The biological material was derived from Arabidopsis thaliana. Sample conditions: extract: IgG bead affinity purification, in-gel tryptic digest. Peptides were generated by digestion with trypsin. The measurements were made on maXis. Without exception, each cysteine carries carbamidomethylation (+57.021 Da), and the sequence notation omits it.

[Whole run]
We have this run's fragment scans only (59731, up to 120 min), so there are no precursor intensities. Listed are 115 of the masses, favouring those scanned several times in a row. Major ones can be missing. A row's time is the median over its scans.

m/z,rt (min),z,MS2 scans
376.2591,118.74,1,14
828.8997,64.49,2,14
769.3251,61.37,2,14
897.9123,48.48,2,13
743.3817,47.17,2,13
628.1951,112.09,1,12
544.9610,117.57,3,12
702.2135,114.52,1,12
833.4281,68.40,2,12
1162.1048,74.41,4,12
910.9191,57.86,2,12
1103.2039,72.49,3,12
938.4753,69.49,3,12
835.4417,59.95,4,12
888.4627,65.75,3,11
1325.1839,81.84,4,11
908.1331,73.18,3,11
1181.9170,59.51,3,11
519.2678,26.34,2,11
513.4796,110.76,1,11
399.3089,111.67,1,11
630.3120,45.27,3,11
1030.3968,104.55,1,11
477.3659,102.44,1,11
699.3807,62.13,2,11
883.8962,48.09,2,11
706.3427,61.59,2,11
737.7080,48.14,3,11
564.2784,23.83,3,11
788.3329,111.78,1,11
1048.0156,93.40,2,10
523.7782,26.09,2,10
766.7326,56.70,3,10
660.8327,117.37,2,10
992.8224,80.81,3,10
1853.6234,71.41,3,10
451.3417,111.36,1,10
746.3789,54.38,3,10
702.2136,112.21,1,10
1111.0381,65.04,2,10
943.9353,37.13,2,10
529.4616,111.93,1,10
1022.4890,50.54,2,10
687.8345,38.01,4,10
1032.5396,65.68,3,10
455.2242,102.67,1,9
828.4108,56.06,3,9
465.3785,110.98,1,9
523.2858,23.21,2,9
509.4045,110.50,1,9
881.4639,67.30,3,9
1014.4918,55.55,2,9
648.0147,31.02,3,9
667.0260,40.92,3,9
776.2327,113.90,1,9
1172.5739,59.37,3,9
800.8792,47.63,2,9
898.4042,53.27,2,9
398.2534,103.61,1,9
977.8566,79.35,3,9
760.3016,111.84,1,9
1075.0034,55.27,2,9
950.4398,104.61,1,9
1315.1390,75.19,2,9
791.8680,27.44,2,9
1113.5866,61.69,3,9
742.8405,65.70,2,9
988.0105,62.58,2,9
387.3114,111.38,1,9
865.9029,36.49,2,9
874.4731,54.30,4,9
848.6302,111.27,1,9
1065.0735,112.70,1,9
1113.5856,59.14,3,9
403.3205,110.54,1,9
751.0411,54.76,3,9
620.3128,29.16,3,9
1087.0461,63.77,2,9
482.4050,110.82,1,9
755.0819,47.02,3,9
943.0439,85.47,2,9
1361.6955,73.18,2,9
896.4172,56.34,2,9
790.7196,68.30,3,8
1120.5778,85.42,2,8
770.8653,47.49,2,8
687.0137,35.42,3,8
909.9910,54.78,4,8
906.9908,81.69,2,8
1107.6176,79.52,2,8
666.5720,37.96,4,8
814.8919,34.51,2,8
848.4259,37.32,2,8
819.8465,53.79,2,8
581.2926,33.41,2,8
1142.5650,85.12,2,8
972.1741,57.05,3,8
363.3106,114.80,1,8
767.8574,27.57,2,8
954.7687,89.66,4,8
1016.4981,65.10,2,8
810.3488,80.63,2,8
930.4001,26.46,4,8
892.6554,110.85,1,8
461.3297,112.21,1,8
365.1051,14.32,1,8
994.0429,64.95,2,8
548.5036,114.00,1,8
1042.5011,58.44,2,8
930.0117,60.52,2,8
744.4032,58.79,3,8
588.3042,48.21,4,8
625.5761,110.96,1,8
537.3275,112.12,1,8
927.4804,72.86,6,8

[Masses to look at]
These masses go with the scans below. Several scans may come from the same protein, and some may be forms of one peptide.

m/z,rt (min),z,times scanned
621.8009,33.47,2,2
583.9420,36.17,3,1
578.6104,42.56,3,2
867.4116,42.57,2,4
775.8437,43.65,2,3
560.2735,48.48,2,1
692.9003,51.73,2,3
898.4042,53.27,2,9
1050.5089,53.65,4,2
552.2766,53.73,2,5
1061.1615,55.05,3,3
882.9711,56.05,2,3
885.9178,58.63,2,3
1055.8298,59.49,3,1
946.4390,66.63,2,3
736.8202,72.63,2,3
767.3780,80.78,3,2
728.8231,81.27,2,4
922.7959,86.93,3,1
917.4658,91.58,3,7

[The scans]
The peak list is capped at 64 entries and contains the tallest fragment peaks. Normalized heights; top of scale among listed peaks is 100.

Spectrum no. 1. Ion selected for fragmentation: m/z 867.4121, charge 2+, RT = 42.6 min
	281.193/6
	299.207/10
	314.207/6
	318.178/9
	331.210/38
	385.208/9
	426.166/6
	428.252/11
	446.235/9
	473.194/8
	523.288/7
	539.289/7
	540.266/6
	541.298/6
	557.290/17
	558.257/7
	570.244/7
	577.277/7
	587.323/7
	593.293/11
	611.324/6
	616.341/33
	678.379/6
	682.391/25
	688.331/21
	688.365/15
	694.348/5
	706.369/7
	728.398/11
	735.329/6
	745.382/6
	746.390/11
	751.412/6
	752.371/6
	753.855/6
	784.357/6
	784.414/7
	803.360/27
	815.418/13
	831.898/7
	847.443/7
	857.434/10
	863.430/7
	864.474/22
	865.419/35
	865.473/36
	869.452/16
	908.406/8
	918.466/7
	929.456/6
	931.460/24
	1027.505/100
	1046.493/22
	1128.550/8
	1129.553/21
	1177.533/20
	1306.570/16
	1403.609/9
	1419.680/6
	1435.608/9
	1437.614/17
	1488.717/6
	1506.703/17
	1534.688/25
Sequence: AKVEEMDWEGIDGVR
Confidence: high, 99%
Other candidates: none found
Protein: Protein transport protein SEC23 F (SEC23F, Q8VXX0)
Marked peaks:
331.210: y3
446.235: y4
616.341: y6
745.382: y7
931.460: y8
1046.493: y9
1177.533: y10
1306.570: y11
1435.608: y12
1534.688: y13
831.898: y14^2+
299.207: b3
428.252: b4
557.290: b5
688.331: b6
803.360: b7
1403.609: b12
281.193: b3-H2O
539.289: b5-H2O
540.266: b5-NH3
385.208: IDGV internal

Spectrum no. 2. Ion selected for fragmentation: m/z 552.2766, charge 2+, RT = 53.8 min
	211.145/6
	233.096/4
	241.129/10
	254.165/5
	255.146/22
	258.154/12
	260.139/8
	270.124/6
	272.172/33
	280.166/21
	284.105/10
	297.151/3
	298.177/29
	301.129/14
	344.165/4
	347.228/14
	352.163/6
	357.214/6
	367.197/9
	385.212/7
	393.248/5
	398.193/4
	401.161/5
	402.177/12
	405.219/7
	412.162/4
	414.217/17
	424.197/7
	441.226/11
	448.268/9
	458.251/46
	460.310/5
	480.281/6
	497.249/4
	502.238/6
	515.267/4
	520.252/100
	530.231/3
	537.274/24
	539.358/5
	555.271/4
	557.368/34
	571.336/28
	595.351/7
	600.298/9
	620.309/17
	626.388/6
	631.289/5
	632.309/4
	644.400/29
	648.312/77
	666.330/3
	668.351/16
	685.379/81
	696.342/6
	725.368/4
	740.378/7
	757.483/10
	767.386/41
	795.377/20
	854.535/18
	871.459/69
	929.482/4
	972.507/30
Sequence: MTWNLWPR
Confidence: high, 99%
Other candidates: none found
Protein: Protein transport protein SEC23 F (SEC23F, Q8VXX0)
Marked peaks:
272.172: y2
458.251: y3
571.336: y4
685.379: y5
871.459: y6
972.507: y7
233.096: b2
255.146: y2-NH3
441.226: y3-NH3
668.351: y5-NH3
401.161: b3-H2O
402.177: TWN internal
414.217: WNL internal
600.298: WNLW internal

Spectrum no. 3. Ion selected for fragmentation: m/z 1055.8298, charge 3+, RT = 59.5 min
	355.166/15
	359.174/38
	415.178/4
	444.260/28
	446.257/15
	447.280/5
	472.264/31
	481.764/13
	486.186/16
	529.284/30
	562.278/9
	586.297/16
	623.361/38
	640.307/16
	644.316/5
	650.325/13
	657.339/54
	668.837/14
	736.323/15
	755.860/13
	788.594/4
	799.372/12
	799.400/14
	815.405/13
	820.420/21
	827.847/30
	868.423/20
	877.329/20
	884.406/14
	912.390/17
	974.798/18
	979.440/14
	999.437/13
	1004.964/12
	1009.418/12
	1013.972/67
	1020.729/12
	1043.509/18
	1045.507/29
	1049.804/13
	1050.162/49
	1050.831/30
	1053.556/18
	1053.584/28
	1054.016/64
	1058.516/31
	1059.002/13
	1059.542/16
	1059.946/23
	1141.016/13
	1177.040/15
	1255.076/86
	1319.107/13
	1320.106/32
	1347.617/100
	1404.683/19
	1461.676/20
Sequence: IMNLGGAGTADGVAAVLGDNDDDDAVDPHLTR
Confidence: fairly high, 90%
Other candidates: none found
Protein: FACT complex subunit SSRP1 (SSRP1, Q05153)
Marked peaks:
623.361: y5
827.847: y15^2+
1004.964: y19^2+
1255.076: y25^2+
1319.107: y27^2+
1347.617: y28^2+
359.174: b3
472.264: b4
529.284: b5
586.297: b6
657.339: b7
815.405: b9
640.307: b7-NH3
868.423: b10-H2O
444.260: a4
1050.162: prec-NH3^3+

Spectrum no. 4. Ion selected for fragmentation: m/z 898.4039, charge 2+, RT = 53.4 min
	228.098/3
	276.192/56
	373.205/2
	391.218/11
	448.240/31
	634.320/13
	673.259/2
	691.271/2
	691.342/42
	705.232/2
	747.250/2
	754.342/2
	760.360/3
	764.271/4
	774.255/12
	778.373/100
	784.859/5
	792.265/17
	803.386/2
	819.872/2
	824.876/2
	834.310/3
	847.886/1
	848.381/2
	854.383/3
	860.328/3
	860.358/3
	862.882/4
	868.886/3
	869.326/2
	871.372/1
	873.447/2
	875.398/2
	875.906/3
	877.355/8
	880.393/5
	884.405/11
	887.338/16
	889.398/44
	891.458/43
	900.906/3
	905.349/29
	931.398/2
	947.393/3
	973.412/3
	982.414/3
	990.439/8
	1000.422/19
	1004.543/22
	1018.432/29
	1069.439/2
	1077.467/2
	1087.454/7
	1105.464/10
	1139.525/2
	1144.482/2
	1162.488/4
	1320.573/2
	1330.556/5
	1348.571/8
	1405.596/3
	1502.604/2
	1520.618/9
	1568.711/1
Sequence: no confident match

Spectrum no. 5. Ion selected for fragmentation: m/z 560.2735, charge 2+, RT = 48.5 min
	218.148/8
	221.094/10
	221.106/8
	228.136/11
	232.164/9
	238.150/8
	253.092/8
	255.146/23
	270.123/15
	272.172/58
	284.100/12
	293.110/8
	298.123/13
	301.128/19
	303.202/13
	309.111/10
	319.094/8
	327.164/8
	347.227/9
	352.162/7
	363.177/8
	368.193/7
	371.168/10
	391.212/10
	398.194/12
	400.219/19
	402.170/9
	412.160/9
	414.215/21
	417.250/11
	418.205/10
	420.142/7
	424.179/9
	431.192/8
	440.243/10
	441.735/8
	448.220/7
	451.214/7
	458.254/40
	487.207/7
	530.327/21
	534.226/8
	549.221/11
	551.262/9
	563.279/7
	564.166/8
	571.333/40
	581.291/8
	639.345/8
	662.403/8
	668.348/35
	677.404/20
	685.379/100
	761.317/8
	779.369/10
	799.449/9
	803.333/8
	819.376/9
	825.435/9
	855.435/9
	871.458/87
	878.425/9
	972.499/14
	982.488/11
Compared with scan 2, the neutral mass is about 15.99 Da heavier. Recurring here: that scan's y2, y3, y4, y5, y6 and y7.
Sequence: M[Oxidation]TWNLWPR
Confidence: high, 99%
Other candidates: none found
Protein: Protein transport protein SEC23 F (SEC23F, Q8VXX0)
Marked peaks:
272.172: y2
458.254: y3
571.333: y4
685.379: y5
871.458: y6
972.499: y7
549.221: b4
255.146: y2-NH3
440.243: y3-H2O
668.348: y5-NH3
221.094: a2
551.262: prec-H2O^2+
228.136: NL internal
301.128: WN internal
414.215: WNL internal

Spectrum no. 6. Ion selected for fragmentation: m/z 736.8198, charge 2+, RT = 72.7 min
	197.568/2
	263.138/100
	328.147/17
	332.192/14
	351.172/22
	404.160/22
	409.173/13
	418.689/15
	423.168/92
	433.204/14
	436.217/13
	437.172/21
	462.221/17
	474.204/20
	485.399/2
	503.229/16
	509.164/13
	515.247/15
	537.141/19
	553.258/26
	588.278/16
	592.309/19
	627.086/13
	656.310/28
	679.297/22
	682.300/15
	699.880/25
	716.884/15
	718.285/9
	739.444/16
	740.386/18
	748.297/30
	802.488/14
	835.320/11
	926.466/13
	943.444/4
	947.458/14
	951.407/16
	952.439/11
Sequence: VDFAAM[Oxidation]NWVCPF
Confidence: medium, 70%
Other candidates: none found
Protein: Protein transport protein SEC23 F (SEC23F, Q8VXX0), if the peptide is right
Marked peaks:
263.138: y2
423.168: y3
433.204: b4
951.407: b8
748.297: b7-NH3
404.160: AAM[Oxidation]N internal

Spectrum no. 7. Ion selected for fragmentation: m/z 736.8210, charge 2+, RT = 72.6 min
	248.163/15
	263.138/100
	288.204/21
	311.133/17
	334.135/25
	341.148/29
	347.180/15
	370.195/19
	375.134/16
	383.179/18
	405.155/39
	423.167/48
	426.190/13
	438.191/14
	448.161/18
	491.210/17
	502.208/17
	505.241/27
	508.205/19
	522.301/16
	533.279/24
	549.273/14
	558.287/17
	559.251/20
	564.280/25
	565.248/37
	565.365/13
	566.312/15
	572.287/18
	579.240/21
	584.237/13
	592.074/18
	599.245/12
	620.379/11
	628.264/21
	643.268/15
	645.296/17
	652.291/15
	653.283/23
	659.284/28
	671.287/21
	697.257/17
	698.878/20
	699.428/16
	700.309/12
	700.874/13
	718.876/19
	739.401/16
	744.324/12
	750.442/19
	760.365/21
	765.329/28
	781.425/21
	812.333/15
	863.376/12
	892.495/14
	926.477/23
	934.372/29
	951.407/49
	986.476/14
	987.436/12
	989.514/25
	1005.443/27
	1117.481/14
Sequence: VDFAAM[Oxidation]NWVCPF
Confidence: medium, 75%
Other candidates: none found
Protein: Protein transport protein SEC23 F (SEC23F, Q8VXX0), if the peptide is right
Marked peaks:
263.138: y2
423.167: y3
765.329: b7
951.407: b8
934.372: b8-NH3
986.476: b9-CH4SO

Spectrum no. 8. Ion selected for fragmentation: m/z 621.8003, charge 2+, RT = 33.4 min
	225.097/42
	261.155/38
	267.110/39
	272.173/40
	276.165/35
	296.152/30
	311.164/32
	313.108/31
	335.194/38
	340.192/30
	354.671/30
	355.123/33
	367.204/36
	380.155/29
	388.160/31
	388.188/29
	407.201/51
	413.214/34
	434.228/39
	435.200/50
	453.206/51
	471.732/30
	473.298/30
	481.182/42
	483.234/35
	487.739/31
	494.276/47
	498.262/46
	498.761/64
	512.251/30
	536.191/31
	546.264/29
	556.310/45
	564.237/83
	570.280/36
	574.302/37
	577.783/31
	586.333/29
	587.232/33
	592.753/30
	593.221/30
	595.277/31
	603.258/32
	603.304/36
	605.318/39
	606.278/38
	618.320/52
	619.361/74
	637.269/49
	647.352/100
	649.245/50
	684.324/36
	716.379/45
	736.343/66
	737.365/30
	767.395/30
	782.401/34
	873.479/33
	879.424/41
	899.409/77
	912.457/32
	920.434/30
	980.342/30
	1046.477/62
Sequence: VPFYVTCSNR
Confidence: fairly high, 90%
Other candidates: none found
Protein: Calmodulin-binding transcription activator 3 (CAMTA3, Q8GSA7) (or a close relative)
Marked peaks:
637.269: y5
736.343: y6
899.409: y7
1046.477: y8

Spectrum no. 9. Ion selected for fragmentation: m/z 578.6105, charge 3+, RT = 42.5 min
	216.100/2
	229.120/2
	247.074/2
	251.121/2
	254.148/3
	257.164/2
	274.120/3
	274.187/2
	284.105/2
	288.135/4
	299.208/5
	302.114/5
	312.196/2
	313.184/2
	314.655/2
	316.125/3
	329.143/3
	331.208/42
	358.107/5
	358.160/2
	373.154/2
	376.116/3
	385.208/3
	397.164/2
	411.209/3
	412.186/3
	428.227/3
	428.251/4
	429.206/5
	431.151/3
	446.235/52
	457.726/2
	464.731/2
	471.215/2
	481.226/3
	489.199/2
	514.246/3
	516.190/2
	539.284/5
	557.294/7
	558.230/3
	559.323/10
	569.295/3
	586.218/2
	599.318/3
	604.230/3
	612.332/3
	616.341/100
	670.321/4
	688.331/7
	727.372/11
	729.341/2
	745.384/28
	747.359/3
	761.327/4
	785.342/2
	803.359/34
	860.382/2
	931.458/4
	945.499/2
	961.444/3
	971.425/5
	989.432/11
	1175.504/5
Same neutral mass as scan 1, at another charge and at about the same time. Shared peaks include that scan's b5, b6, b7, y3, y4, y6, y7 and y8.
Sequence: AKVEEMDWEGIDGVR
Confidence: high, 99%
Other candidates: none found
Protein: Protein transport protein SEC23 F (SEC23F, Q8VXX0)
Marked peaks:
274.187: y2
331.208: y3
446.235: y4
559.323: y5
616.341: y6
745.384: y7
931.458: y8
299.208: b3
428.251: b4
557.294: b5
688.331: b6
803.359: b7
989.432: b8
1175.504: b10
257.164: y2-NH3
428.227: y4-H2O
429.206: y4-NH3
599.318: y6-NH3
727.372: y7-H2O
457.726: y8-NH3^2+
539.284: b5-H2O
670.321: b6-H2O
785.342: b7-H2O
971.425: b8-H2O
961.444: a8
229.120: VE internal
247.074: MD internal
274.120: DW-CO internal
302.114: DW internal
358.107: EMD-H2O internal
358.160: VEE internal
376.116: EMD internal
385.208: IDGV internal
489.199: VEEM internal

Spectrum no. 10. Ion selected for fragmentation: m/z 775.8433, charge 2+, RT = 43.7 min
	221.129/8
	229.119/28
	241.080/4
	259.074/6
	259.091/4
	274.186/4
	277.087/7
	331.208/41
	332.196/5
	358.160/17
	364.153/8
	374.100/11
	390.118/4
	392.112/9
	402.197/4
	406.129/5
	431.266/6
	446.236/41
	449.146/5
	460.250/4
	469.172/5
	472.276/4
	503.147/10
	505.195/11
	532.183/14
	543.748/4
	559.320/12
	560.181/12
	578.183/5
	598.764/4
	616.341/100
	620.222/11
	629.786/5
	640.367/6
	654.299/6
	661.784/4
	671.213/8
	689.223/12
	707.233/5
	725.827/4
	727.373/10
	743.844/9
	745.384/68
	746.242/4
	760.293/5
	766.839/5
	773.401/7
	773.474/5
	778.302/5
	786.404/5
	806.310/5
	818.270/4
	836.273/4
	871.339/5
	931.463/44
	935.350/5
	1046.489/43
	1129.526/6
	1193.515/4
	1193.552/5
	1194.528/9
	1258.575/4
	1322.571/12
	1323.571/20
Against scan 1, this peptide measures about 183.14 Da lighter. The peaks in common include scan 1's y3, y4, y6, y7, y8 and y9. Moved by the same mass: that scan's b6 to 505.195 (b4 here), b7 to 620.222 (b5 here).
Sequence: VEEM[Oxidation]DWEGIDGVR
Confidence: high, 99%
Other candidates: none found
Protein: Protein transport protein SEC23 F (SEC23F, Q8VXX0)
Marked peaks:
274.186: y2
331.208: y3
446.236: y4
559.320: y5
616.341: y6
745.384: y7
931.463: y8
1046.489: y9
1193.515: y10
1322.571: y11
661.784: y11^2+
229.119: b2
358.160: b3
505.195: b4
620.222: b5
806.310: b6
935.350: b7
727.373: y7-H2O
1129.526: y10-CH4SO
1258.575: y11-CH4SO
629.786: y11-CH4SO^2+
778.302: a6
743.844: prec-CH4SO^2+
766.839: prec-H2O^2+
241.080: EE-H2O internal
259.074: EM[Oxidation]-H2O internal
259.091: EE internal
277.087: EM[Oxidation] internal
374.100: EM[Oxidation]D-H2O internal
392.112: EM[Oxidation]D internal
406.129: EEM[Oxidation] internal
449.146: M[Oxidation]DW internal
1323.571: y11 isotope

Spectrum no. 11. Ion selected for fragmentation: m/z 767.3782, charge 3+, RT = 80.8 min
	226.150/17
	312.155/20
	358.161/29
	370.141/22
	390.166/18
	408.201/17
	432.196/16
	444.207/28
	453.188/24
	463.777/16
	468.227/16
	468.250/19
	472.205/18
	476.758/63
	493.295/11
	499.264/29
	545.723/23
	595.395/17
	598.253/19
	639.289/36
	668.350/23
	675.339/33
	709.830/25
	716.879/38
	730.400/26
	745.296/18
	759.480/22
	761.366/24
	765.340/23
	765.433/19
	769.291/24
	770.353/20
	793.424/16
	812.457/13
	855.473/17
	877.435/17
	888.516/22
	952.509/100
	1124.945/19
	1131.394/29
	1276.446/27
Sequence: not identified

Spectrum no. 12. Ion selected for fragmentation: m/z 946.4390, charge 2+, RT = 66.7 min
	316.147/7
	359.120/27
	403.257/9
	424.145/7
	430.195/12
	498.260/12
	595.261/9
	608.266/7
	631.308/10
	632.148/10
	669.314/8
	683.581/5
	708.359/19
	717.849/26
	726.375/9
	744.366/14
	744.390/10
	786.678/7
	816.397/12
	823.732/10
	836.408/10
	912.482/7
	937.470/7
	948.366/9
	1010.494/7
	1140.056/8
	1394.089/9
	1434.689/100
Sequence: DQDVPSLSSFFQSSYGK
Confidence: fairly high, 90%
Other candidates: none found
Protein: FACT complex subunit SSRP1 (SSRP1, Q05153)
Marked peaks:
669.314: y6
816.397: y7
1434.689: y13
717.849: y13^2+
359.120: b3

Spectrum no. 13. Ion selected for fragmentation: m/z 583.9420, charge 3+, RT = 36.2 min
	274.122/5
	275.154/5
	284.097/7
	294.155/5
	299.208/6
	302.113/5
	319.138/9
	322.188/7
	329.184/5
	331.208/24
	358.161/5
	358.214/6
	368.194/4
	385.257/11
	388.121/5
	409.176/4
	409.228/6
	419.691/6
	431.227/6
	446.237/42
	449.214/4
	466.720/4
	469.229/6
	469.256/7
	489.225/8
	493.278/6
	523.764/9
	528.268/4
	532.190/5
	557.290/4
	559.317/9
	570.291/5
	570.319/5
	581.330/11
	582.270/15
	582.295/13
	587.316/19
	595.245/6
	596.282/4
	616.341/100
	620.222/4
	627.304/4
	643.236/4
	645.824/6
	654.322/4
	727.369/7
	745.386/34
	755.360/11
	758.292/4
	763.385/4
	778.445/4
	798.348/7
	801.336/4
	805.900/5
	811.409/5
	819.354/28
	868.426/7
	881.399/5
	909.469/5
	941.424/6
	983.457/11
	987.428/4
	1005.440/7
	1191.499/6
Compared with scan 9, this peptide measures about 15.99 Da heavier. The peaks in common include that scan's b3, b5, y3, y4, y5, y6 and y7. Shifted by that mass: that scan's b7 to 819.354, b8 to 1005.440, b10 to 1191.499.
Sequence: AKVEEM[Oxidation]DWEGIDGVR
Confidence: high, 99%
Other candidates: none found
Protein: Protein transport protein SEC23 F (SEC23F, Q8VXX0)
Marked peaks:
331.208: y3
446.237: y4
559.317: y5
616.341: y6
745.386: y7
299.208: b3
557.290: b5
819.354: b7
1005.440: b8
1191.499: b10
727.369: y7-H2O
755.360: b7-CH4SO
801.336: b7-H2O
987.428: b8-H2O
302.113: DW internal
358.161: VEE internal

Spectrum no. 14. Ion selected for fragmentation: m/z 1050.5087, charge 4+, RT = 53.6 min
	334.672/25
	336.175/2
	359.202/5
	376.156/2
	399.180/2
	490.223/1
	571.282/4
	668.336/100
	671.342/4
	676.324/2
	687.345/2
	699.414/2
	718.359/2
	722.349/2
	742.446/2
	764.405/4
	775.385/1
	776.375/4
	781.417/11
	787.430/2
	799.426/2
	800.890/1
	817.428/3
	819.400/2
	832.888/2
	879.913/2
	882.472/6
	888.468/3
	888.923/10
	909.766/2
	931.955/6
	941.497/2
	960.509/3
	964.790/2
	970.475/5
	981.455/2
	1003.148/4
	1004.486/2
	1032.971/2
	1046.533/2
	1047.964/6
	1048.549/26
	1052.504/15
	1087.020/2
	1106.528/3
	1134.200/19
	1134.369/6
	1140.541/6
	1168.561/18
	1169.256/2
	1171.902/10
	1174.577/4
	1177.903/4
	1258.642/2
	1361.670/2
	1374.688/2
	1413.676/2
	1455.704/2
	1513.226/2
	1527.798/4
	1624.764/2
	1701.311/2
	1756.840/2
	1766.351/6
Sequence: NHFPSHYHSISEINLPGELYPQYTTVEYTLPPDPSR
Confidence: fairly high, 90%
Other candidates: none found
Protein: Protein transport protein SEC23 F (SEC23F, Q8VXX0)
Marked peaks:
359.202: y3
571.282: y5
668.336: y6
334.672: y6^2+
781.417: y7
882.472: y8
1174.577: y10
1374.688: y12
399.180: b3
888.923: b15^2+
1087.020: b19^2+
1168.561: b20^2+
1513.226: b26^2+
1106.528: b28^3+
1766.351: b30^2+
1177.903: b30^3+
764.405: y7-NH3
879.913: b15-H2O^2+
1701.311: b29-NH3^2+

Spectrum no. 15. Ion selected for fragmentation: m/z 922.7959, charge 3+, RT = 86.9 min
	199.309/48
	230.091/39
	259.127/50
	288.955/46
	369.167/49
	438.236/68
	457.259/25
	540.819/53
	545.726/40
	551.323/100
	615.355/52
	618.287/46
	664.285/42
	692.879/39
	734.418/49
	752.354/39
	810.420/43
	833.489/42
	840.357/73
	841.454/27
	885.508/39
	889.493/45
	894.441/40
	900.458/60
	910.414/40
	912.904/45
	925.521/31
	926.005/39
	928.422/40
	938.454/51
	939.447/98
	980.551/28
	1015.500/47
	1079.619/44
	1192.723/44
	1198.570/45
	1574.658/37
Sequence: VPPPPVFVFVLDTCM[Oxidation]IEEELGYAK
Confidence: fairly high, 90%
Other candidates: none found
Protein: Protein transport protein SEC23 F (SEC23F, Q8VXX0)
Marked peaks:
438.236: y4
551.323: y5
938.454: y8
1198.570: y10
1574.658: y13
734.418: b7
833.489: b8
980.551: b9
1079.619: b10
1192.723: b11

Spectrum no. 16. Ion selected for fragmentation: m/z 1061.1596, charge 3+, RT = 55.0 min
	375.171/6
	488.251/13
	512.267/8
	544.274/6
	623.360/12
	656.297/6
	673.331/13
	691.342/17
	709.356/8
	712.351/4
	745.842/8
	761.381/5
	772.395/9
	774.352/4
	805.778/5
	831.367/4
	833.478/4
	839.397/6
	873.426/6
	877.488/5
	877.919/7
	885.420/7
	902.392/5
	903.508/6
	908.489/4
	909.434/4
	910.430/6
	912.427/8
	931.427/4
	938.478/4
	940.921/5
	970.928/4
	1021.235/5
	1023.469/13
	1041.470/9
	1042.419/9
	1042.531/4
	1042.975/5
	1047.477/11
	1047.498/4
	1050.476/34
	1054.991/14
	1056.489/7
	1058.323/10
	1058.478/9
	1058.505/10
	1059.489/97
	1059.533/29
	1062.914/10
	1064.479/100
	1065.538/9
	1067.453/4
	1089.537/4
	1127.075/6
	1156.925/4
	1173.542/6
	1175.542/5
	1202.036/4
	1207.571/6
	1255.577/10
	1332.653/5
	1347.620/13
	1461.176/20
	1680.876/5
Compared with scan 3, the neutral mass is about 15.99 Da heavier. The peaks in common include that scan's y5 and y28^2+. Moved by the same mass: scan 3's b3 to 375.171, b4 to 488.251, b7 to 673.331.
Sequence: IM[Oxidation]NLGGAGTADGVAAVLGDNDDDDAVDPHLTR
Confidence: fairly high, 90%
Other candidates: none found
Protein: FACT complex subunit SSRP1 (SSRP1, Q05153)
Marked peaks:
623.360: y5
908.489: y8
512.267: y9^2+
1347.620: y28^2+
1461.176: y30^2+
1023.469: y31^3+
375.171: b3
488.251: b4
673.331: b7
1173.542: b13
656.297: b7-NH3
712.351: b8-H2O
885.420: b10-NH3
1056.489: b12-H2O

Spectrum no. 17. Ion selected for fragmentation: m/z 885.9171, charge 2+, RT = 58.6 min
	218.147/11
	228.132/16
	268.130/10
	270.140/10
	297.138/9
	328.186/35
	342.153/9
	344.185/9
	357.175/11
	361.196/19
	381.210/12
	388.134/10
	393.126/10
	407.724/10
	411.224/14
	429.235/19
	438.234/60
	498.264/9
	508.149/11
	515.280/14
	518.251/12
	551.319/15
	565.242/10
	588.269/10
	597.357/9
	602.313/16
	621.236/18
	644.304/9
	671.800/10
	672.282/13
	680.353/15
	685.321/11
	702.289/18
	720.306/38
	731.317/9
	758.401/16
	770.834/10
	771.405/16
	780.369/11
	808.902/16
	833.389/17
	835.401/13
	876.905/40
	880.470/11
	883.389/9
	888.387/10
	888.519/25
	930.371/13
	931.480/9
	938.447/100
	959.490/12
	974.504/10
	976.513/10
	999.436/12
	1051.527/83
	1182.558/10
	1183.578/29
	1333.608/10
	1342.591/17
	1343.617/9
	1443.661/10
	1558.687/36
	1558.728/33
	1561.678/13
Against scan 15, this peptide measures about 995.55 Da lighter. Recurring here: that scan's y4, y5 and y8.
Sequence: VLDTCMIEEELGYAK
Confidence: high, 99%
Other candidates: none found
Protein: Protein transport protein SEC23 F (SEC23F, Q8VXX0)
Marked peaks:
218.147: y2
381.210: y3
438.234: y4
551.319: y5
680.353: y6
938.447: y8
1051.527: y9
1182.558: y10
1342.591: y11
671.800: y11^2+
1443.661: y12
1558.687: y13
328.186: b3
429.235: b4
720.306: b6
833.389: b7
1333.608: b11
770.834: y13-H2O^2+
411.224: b4-H2O
702.289: b6-H2O
876.905: prec-H2O^2+
388.134: EEE internal
393.126: TCM internal
508.149: DTCM internal

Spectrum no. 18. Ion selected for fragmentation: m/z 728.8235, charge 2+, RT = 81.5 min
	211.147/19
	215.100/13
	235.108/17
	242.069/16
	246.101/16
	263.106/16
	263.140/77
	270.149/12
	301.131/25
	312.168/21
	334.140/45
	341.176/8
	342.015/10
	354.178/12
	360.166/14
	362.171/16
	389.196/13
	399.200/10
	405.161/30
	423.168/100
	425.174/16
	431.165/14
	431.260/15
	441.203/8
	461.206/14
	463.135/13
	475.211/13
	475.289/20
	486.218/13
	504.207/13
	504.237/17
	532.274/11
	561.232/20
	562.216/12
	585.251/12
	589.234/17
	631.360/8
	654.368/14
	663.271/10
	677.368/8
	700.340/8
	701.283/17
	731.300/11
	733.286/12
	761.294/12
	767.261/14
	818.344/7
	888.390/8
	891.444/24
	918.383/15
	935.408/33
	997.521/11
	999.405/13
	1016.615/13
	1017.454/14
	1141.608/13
Sequence: VDFAAMNWVCPF
Confidence: high, 99%
Other candidates: none found
Protein: Protein transport protein SEC23 F (SEC23F, Q8VXX0)
Marked peaks:
263.140: y2
423.168: y3
215.100: b2
362.171: b3
504.237: b5
935.408: b8
405.161: y3-H2O
918.383: b8-NH3
1017.454: b9-NH3
334.140: DFA internal

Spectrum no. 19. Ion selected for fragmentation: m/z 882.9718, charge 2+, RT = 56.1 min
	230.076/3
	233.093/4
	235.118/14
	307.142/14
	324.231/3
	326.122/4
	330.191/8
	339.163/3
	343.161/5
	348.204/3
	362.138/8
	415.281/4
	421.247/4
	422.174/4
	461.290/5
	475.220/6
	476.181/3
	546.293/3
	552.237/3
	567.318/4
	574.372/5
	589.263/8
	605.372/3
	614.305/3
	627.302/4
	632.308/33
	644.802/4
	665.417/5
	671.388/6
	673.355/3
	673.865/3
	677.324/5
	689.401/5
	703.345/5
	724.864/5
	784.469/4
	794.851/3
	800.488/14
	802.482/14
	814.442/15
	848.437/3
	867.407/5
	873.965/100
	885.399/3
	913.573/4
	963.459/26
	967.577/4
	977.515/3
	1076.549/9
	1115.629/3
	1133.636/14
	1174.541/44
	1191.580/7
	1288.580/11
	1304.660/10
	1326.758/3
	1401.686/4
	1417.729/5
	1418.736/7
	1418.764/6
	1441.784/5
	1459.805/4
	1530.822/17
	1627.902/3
Sequence: HPLILDLPYAPLDCK
Confidence: high, 99%
Other candidates: none found
Protein: Protein transport protein SEC23 F (SEC23F, Q8VXX0)
Marked peaks:
307.142: y2
422.174: y3
632.308: y5
703.345: y6
963.459: y8
1076.549: y9
1191.580: y10
1304.660: y11
1417.729: y12
1530.822: y13
1627.902: y14
814.442: y14^2+
235.118: b2
348.204: b3
461.290: b4
574.372: b5
689.401: b6
802.482: b7
1133.636: b10
567.318: b10^2+
614.305: y5-H2O
1174.541: y10-NH3
330.191: b3-H2O
671.388: b6-H2O
784.469: b7-H2O
1115.629: b10-H2O
873.965: prec-H2O^2+
324.231: PLI internal
1418.736: y12 isotope

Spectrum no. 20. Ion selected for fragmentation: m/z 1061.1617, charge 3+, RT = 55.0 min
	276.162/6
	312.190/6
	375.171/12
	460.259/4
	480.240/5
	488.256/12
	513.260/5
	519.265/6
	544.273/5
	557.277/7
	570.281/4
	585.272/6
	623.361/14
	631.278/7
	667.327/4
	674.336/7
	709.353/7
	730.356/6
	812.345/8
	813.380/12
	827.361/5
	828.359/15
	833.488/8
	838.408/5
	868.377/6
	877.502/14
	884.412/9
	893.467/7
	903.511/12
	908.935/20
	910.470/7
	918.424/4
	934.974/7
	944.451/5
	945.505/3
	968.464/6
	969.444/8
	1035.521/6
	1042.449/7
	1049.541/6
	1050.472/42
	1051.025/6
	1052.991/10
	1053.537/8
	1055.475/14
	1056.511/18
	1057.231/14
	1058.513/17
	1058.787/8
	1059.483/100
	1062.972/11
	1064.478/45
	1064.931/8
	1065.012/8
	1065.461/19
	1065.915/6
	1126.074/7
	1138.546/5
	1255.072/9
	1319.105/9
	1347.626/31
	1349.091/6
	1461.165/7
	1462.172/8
Same precursor as scan 16 and at about the same time. Recurring here: scan 16's b3, b4, y5, y28^2+ and y30^2+.
Sequence: IM[Oxidation]NLGGAGTADGVAAVLGDNDDDDAVDPHLTR
Confidence: fairly high, 90%
Other candidates: none found
Protein: FACT complex subunit SSRP1 (SSRP1, Q05153)
Marked peaks:
276.162: y2
623.361: y5
312.190: y5^2+
1138.546: y10
969.444: y18^2+
1255.072: y25^2+
1319.105: y27^2+
1347.626: y28^2+
1461.165: y30^2+
375.171: b3
488.256: b4
730.356: b8
585.272: b6-NH3
813.380: b9-H2O
884.412: b10-H2O
460.259: a4
1055.475: prec-NH3^3+

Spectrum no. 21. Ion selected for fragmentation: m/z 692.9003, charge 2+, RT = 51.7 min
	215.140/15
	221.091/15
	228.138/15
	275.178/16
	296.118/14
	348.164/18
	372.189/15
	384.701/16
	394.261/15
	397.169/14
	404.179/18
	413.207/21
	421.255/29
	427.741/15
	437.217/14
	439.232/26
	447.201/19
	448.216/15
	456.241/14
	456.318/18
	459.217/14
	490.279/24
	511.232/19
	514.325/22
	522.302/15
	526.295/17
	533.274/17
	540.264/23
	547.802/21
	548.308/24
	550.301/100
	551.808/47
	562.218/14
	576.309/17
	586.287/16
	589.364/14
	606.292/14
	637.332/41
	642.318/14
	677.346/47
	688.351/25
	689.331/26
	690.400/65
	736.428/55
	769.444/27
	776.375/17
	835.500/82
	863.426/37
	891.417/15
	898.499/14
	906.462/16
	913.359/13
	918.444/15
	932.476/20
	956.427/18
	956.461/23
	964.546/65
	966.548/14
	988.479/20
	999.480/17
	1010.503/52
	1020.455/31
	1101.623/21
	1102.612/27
Sequence: GLIHEVFTTVLR
Confidence: fairly high, 90%
Other candidates: none found
Protein: FACT complex subunit SSRP1 (SSRP1, Q05153)
Marked peaks:
589.364: y5
736.428: y6
835.500: y7
964.546: y8
421.255: b4
550.301: b5
522.302: a5

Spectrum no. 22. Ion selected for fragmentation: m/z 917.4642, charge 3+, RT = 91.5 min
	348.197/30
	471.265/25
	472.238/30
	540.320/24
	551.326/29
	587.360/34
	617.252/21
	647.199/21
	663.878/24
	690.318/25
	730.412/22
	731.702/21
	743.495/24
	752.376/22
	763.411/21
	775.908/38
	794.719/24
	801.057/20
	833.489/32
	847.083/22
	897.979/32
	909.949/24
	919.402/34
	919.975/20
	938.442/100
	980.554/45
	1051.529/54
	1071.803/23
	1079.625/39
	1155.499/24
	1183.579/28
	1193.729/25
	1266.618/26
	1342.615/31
Relative to scan 15, this peptide measures about 16.00 Da lighter. Shared peaks include that scan's b8, b9, b10, y5 and y8.
Sequence: VPPPPVFVFVLDTCMIEEELGYAK
Confidence: fairly high, 90%
Other candidates: none found
Protein: Protein transport protein SEC23 F (SEC23F, Q8VXX0)
Marked peaks:
551.326: y5
938.442: y8
1051.529: y9
1342.615: y11
587.360: b6
833.489: b8
980.554: b9
1079.625: b10
540.320: PPVFV internal

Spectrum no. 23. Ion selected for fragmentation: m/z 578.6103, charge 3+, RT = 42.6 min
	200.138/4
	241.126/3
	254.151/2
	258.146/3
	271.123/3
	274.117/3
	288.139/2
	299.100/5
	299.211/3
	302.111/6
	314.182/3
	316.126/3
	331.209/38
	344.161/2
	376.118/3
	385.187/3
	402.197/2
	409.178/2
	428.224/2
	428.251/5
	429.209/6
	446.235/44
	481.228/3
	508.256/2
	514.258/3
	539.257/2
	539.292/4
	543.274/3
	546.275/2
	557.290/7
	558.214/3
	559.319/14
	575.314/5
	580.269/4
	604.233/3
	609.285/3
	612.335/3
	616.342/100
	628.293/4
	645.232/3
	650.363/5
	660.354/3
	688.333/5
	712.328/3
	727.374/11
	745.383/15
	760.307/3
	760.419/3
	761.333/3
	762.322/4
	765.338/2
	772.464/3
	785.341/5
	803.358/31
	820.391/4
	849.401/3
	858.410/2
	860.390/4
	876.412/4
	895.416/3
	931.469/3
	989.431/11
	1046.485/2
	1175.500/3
The same neutral mass as scan 1, in a different charge state and at about the same time. The peaks in common include scan 1's b6, b7, y3, y4, y6, y7, y8 and y9.
Sequence: AKVEEMDWEGIDGVR
Confidence: high, 99%
Other candidates: none found
Protein: Protein transport protein SEC23 F (SEC23F, Q8VXX0)
Marked peaks:
331.209: y3
446.235: y4
559.319: y5
616.342: y6
745.383: y7
931.469: y8
1046.485: y9
200.138: b2
299.211: b3
428.251: b4
557.290: b5
688.333: b6
803.358: b7
989.431: b8
1175.500: b10
314.182: y3-NH3
428.224: y4-H2O
429.209: y4-NH3
727.374: y7-H2O
580.269: y10-H2O^2+
785.341: b7-H2O
274.117: DW-CO internal
302.111: DW internal
316.126: WE internal
376.118: EMD internal

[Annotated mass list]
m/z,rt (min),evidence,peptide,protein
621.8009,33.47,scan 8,VPFYVTCSNR,CAMTA3 (or a close relative)
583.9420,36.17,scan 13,AKVEEM[Oxidation]DWEGIDGVR,SEC23F
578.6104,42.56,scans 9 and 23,AKVEEMDWEGIDGVR,SEC23F
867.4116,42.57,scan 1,AKVEEMDWEGIDGVR,SEC23F
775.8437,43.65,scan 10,VEEM[Oxidation]DWEGIDGVR,SEC23F
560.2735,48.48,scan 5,M[Oxidation]TWNLWPR,SEC23F
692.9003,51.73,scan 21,GLIHEVFTTVLR,SSRP1
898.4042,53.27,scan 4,unknown,-
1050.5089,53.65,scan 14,NHFPSHYHSISEINLPGELYPQYTTVEYTLPPDPSR,SEC23F
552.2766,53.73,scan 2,MTWNLWPR,SEC23F
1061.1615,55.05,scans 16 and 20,IM[Oxidation]NLGGAGTADGVAAVLGDNDDDDAVDPHLTR,SSRP1
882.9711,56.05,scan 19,HPLILDLPYAPLDCK,SEC23F
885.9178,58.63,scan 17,VLDTCMIEEELGYAK,SEC23F
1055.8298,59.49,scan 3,IMNLGGAGTADGVAAVLGDNDDDDAVDPHLTR,SSRP1
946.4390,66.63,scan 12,DQDVPSLSSFFQSSYGK,SSRP1
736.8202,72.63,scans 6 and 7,VDFAAM[Oxidation]NWVCPF (uncertain),"SEC23F, if the peptide is right"
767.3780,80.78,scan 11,unknown,-
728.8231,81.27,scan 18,VDFAAMNWVCPF,SEC23F
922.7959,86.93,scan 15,VPPPPVFVFVLDTCM[Oxidation]IEEELGYAK,SEC23F
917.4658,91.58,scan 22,VPPPPVFVFVLDTCMIEEELGYAK,SEC23F

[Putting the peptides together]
- Scans 1, 2, 5, 9, 10, 13, 14, 15, 17, 18, 19, 22 and 23: 8 peptides of Protein transport protein SEC23 F (SEC23F, Q8VXX0). These scans cover residues 8-30, 52-66, 78-89 and 94-153 of its 772 residues. Scans 6 and 7 may belong here too.
- Scans 3, 12, 16, 20 and 21: 3 peptides of FACT complex subunit SSRP1 (SSRP1, Q05153). These scans cover residues 79-95, 318-329 and 438-469 of its 646 residues.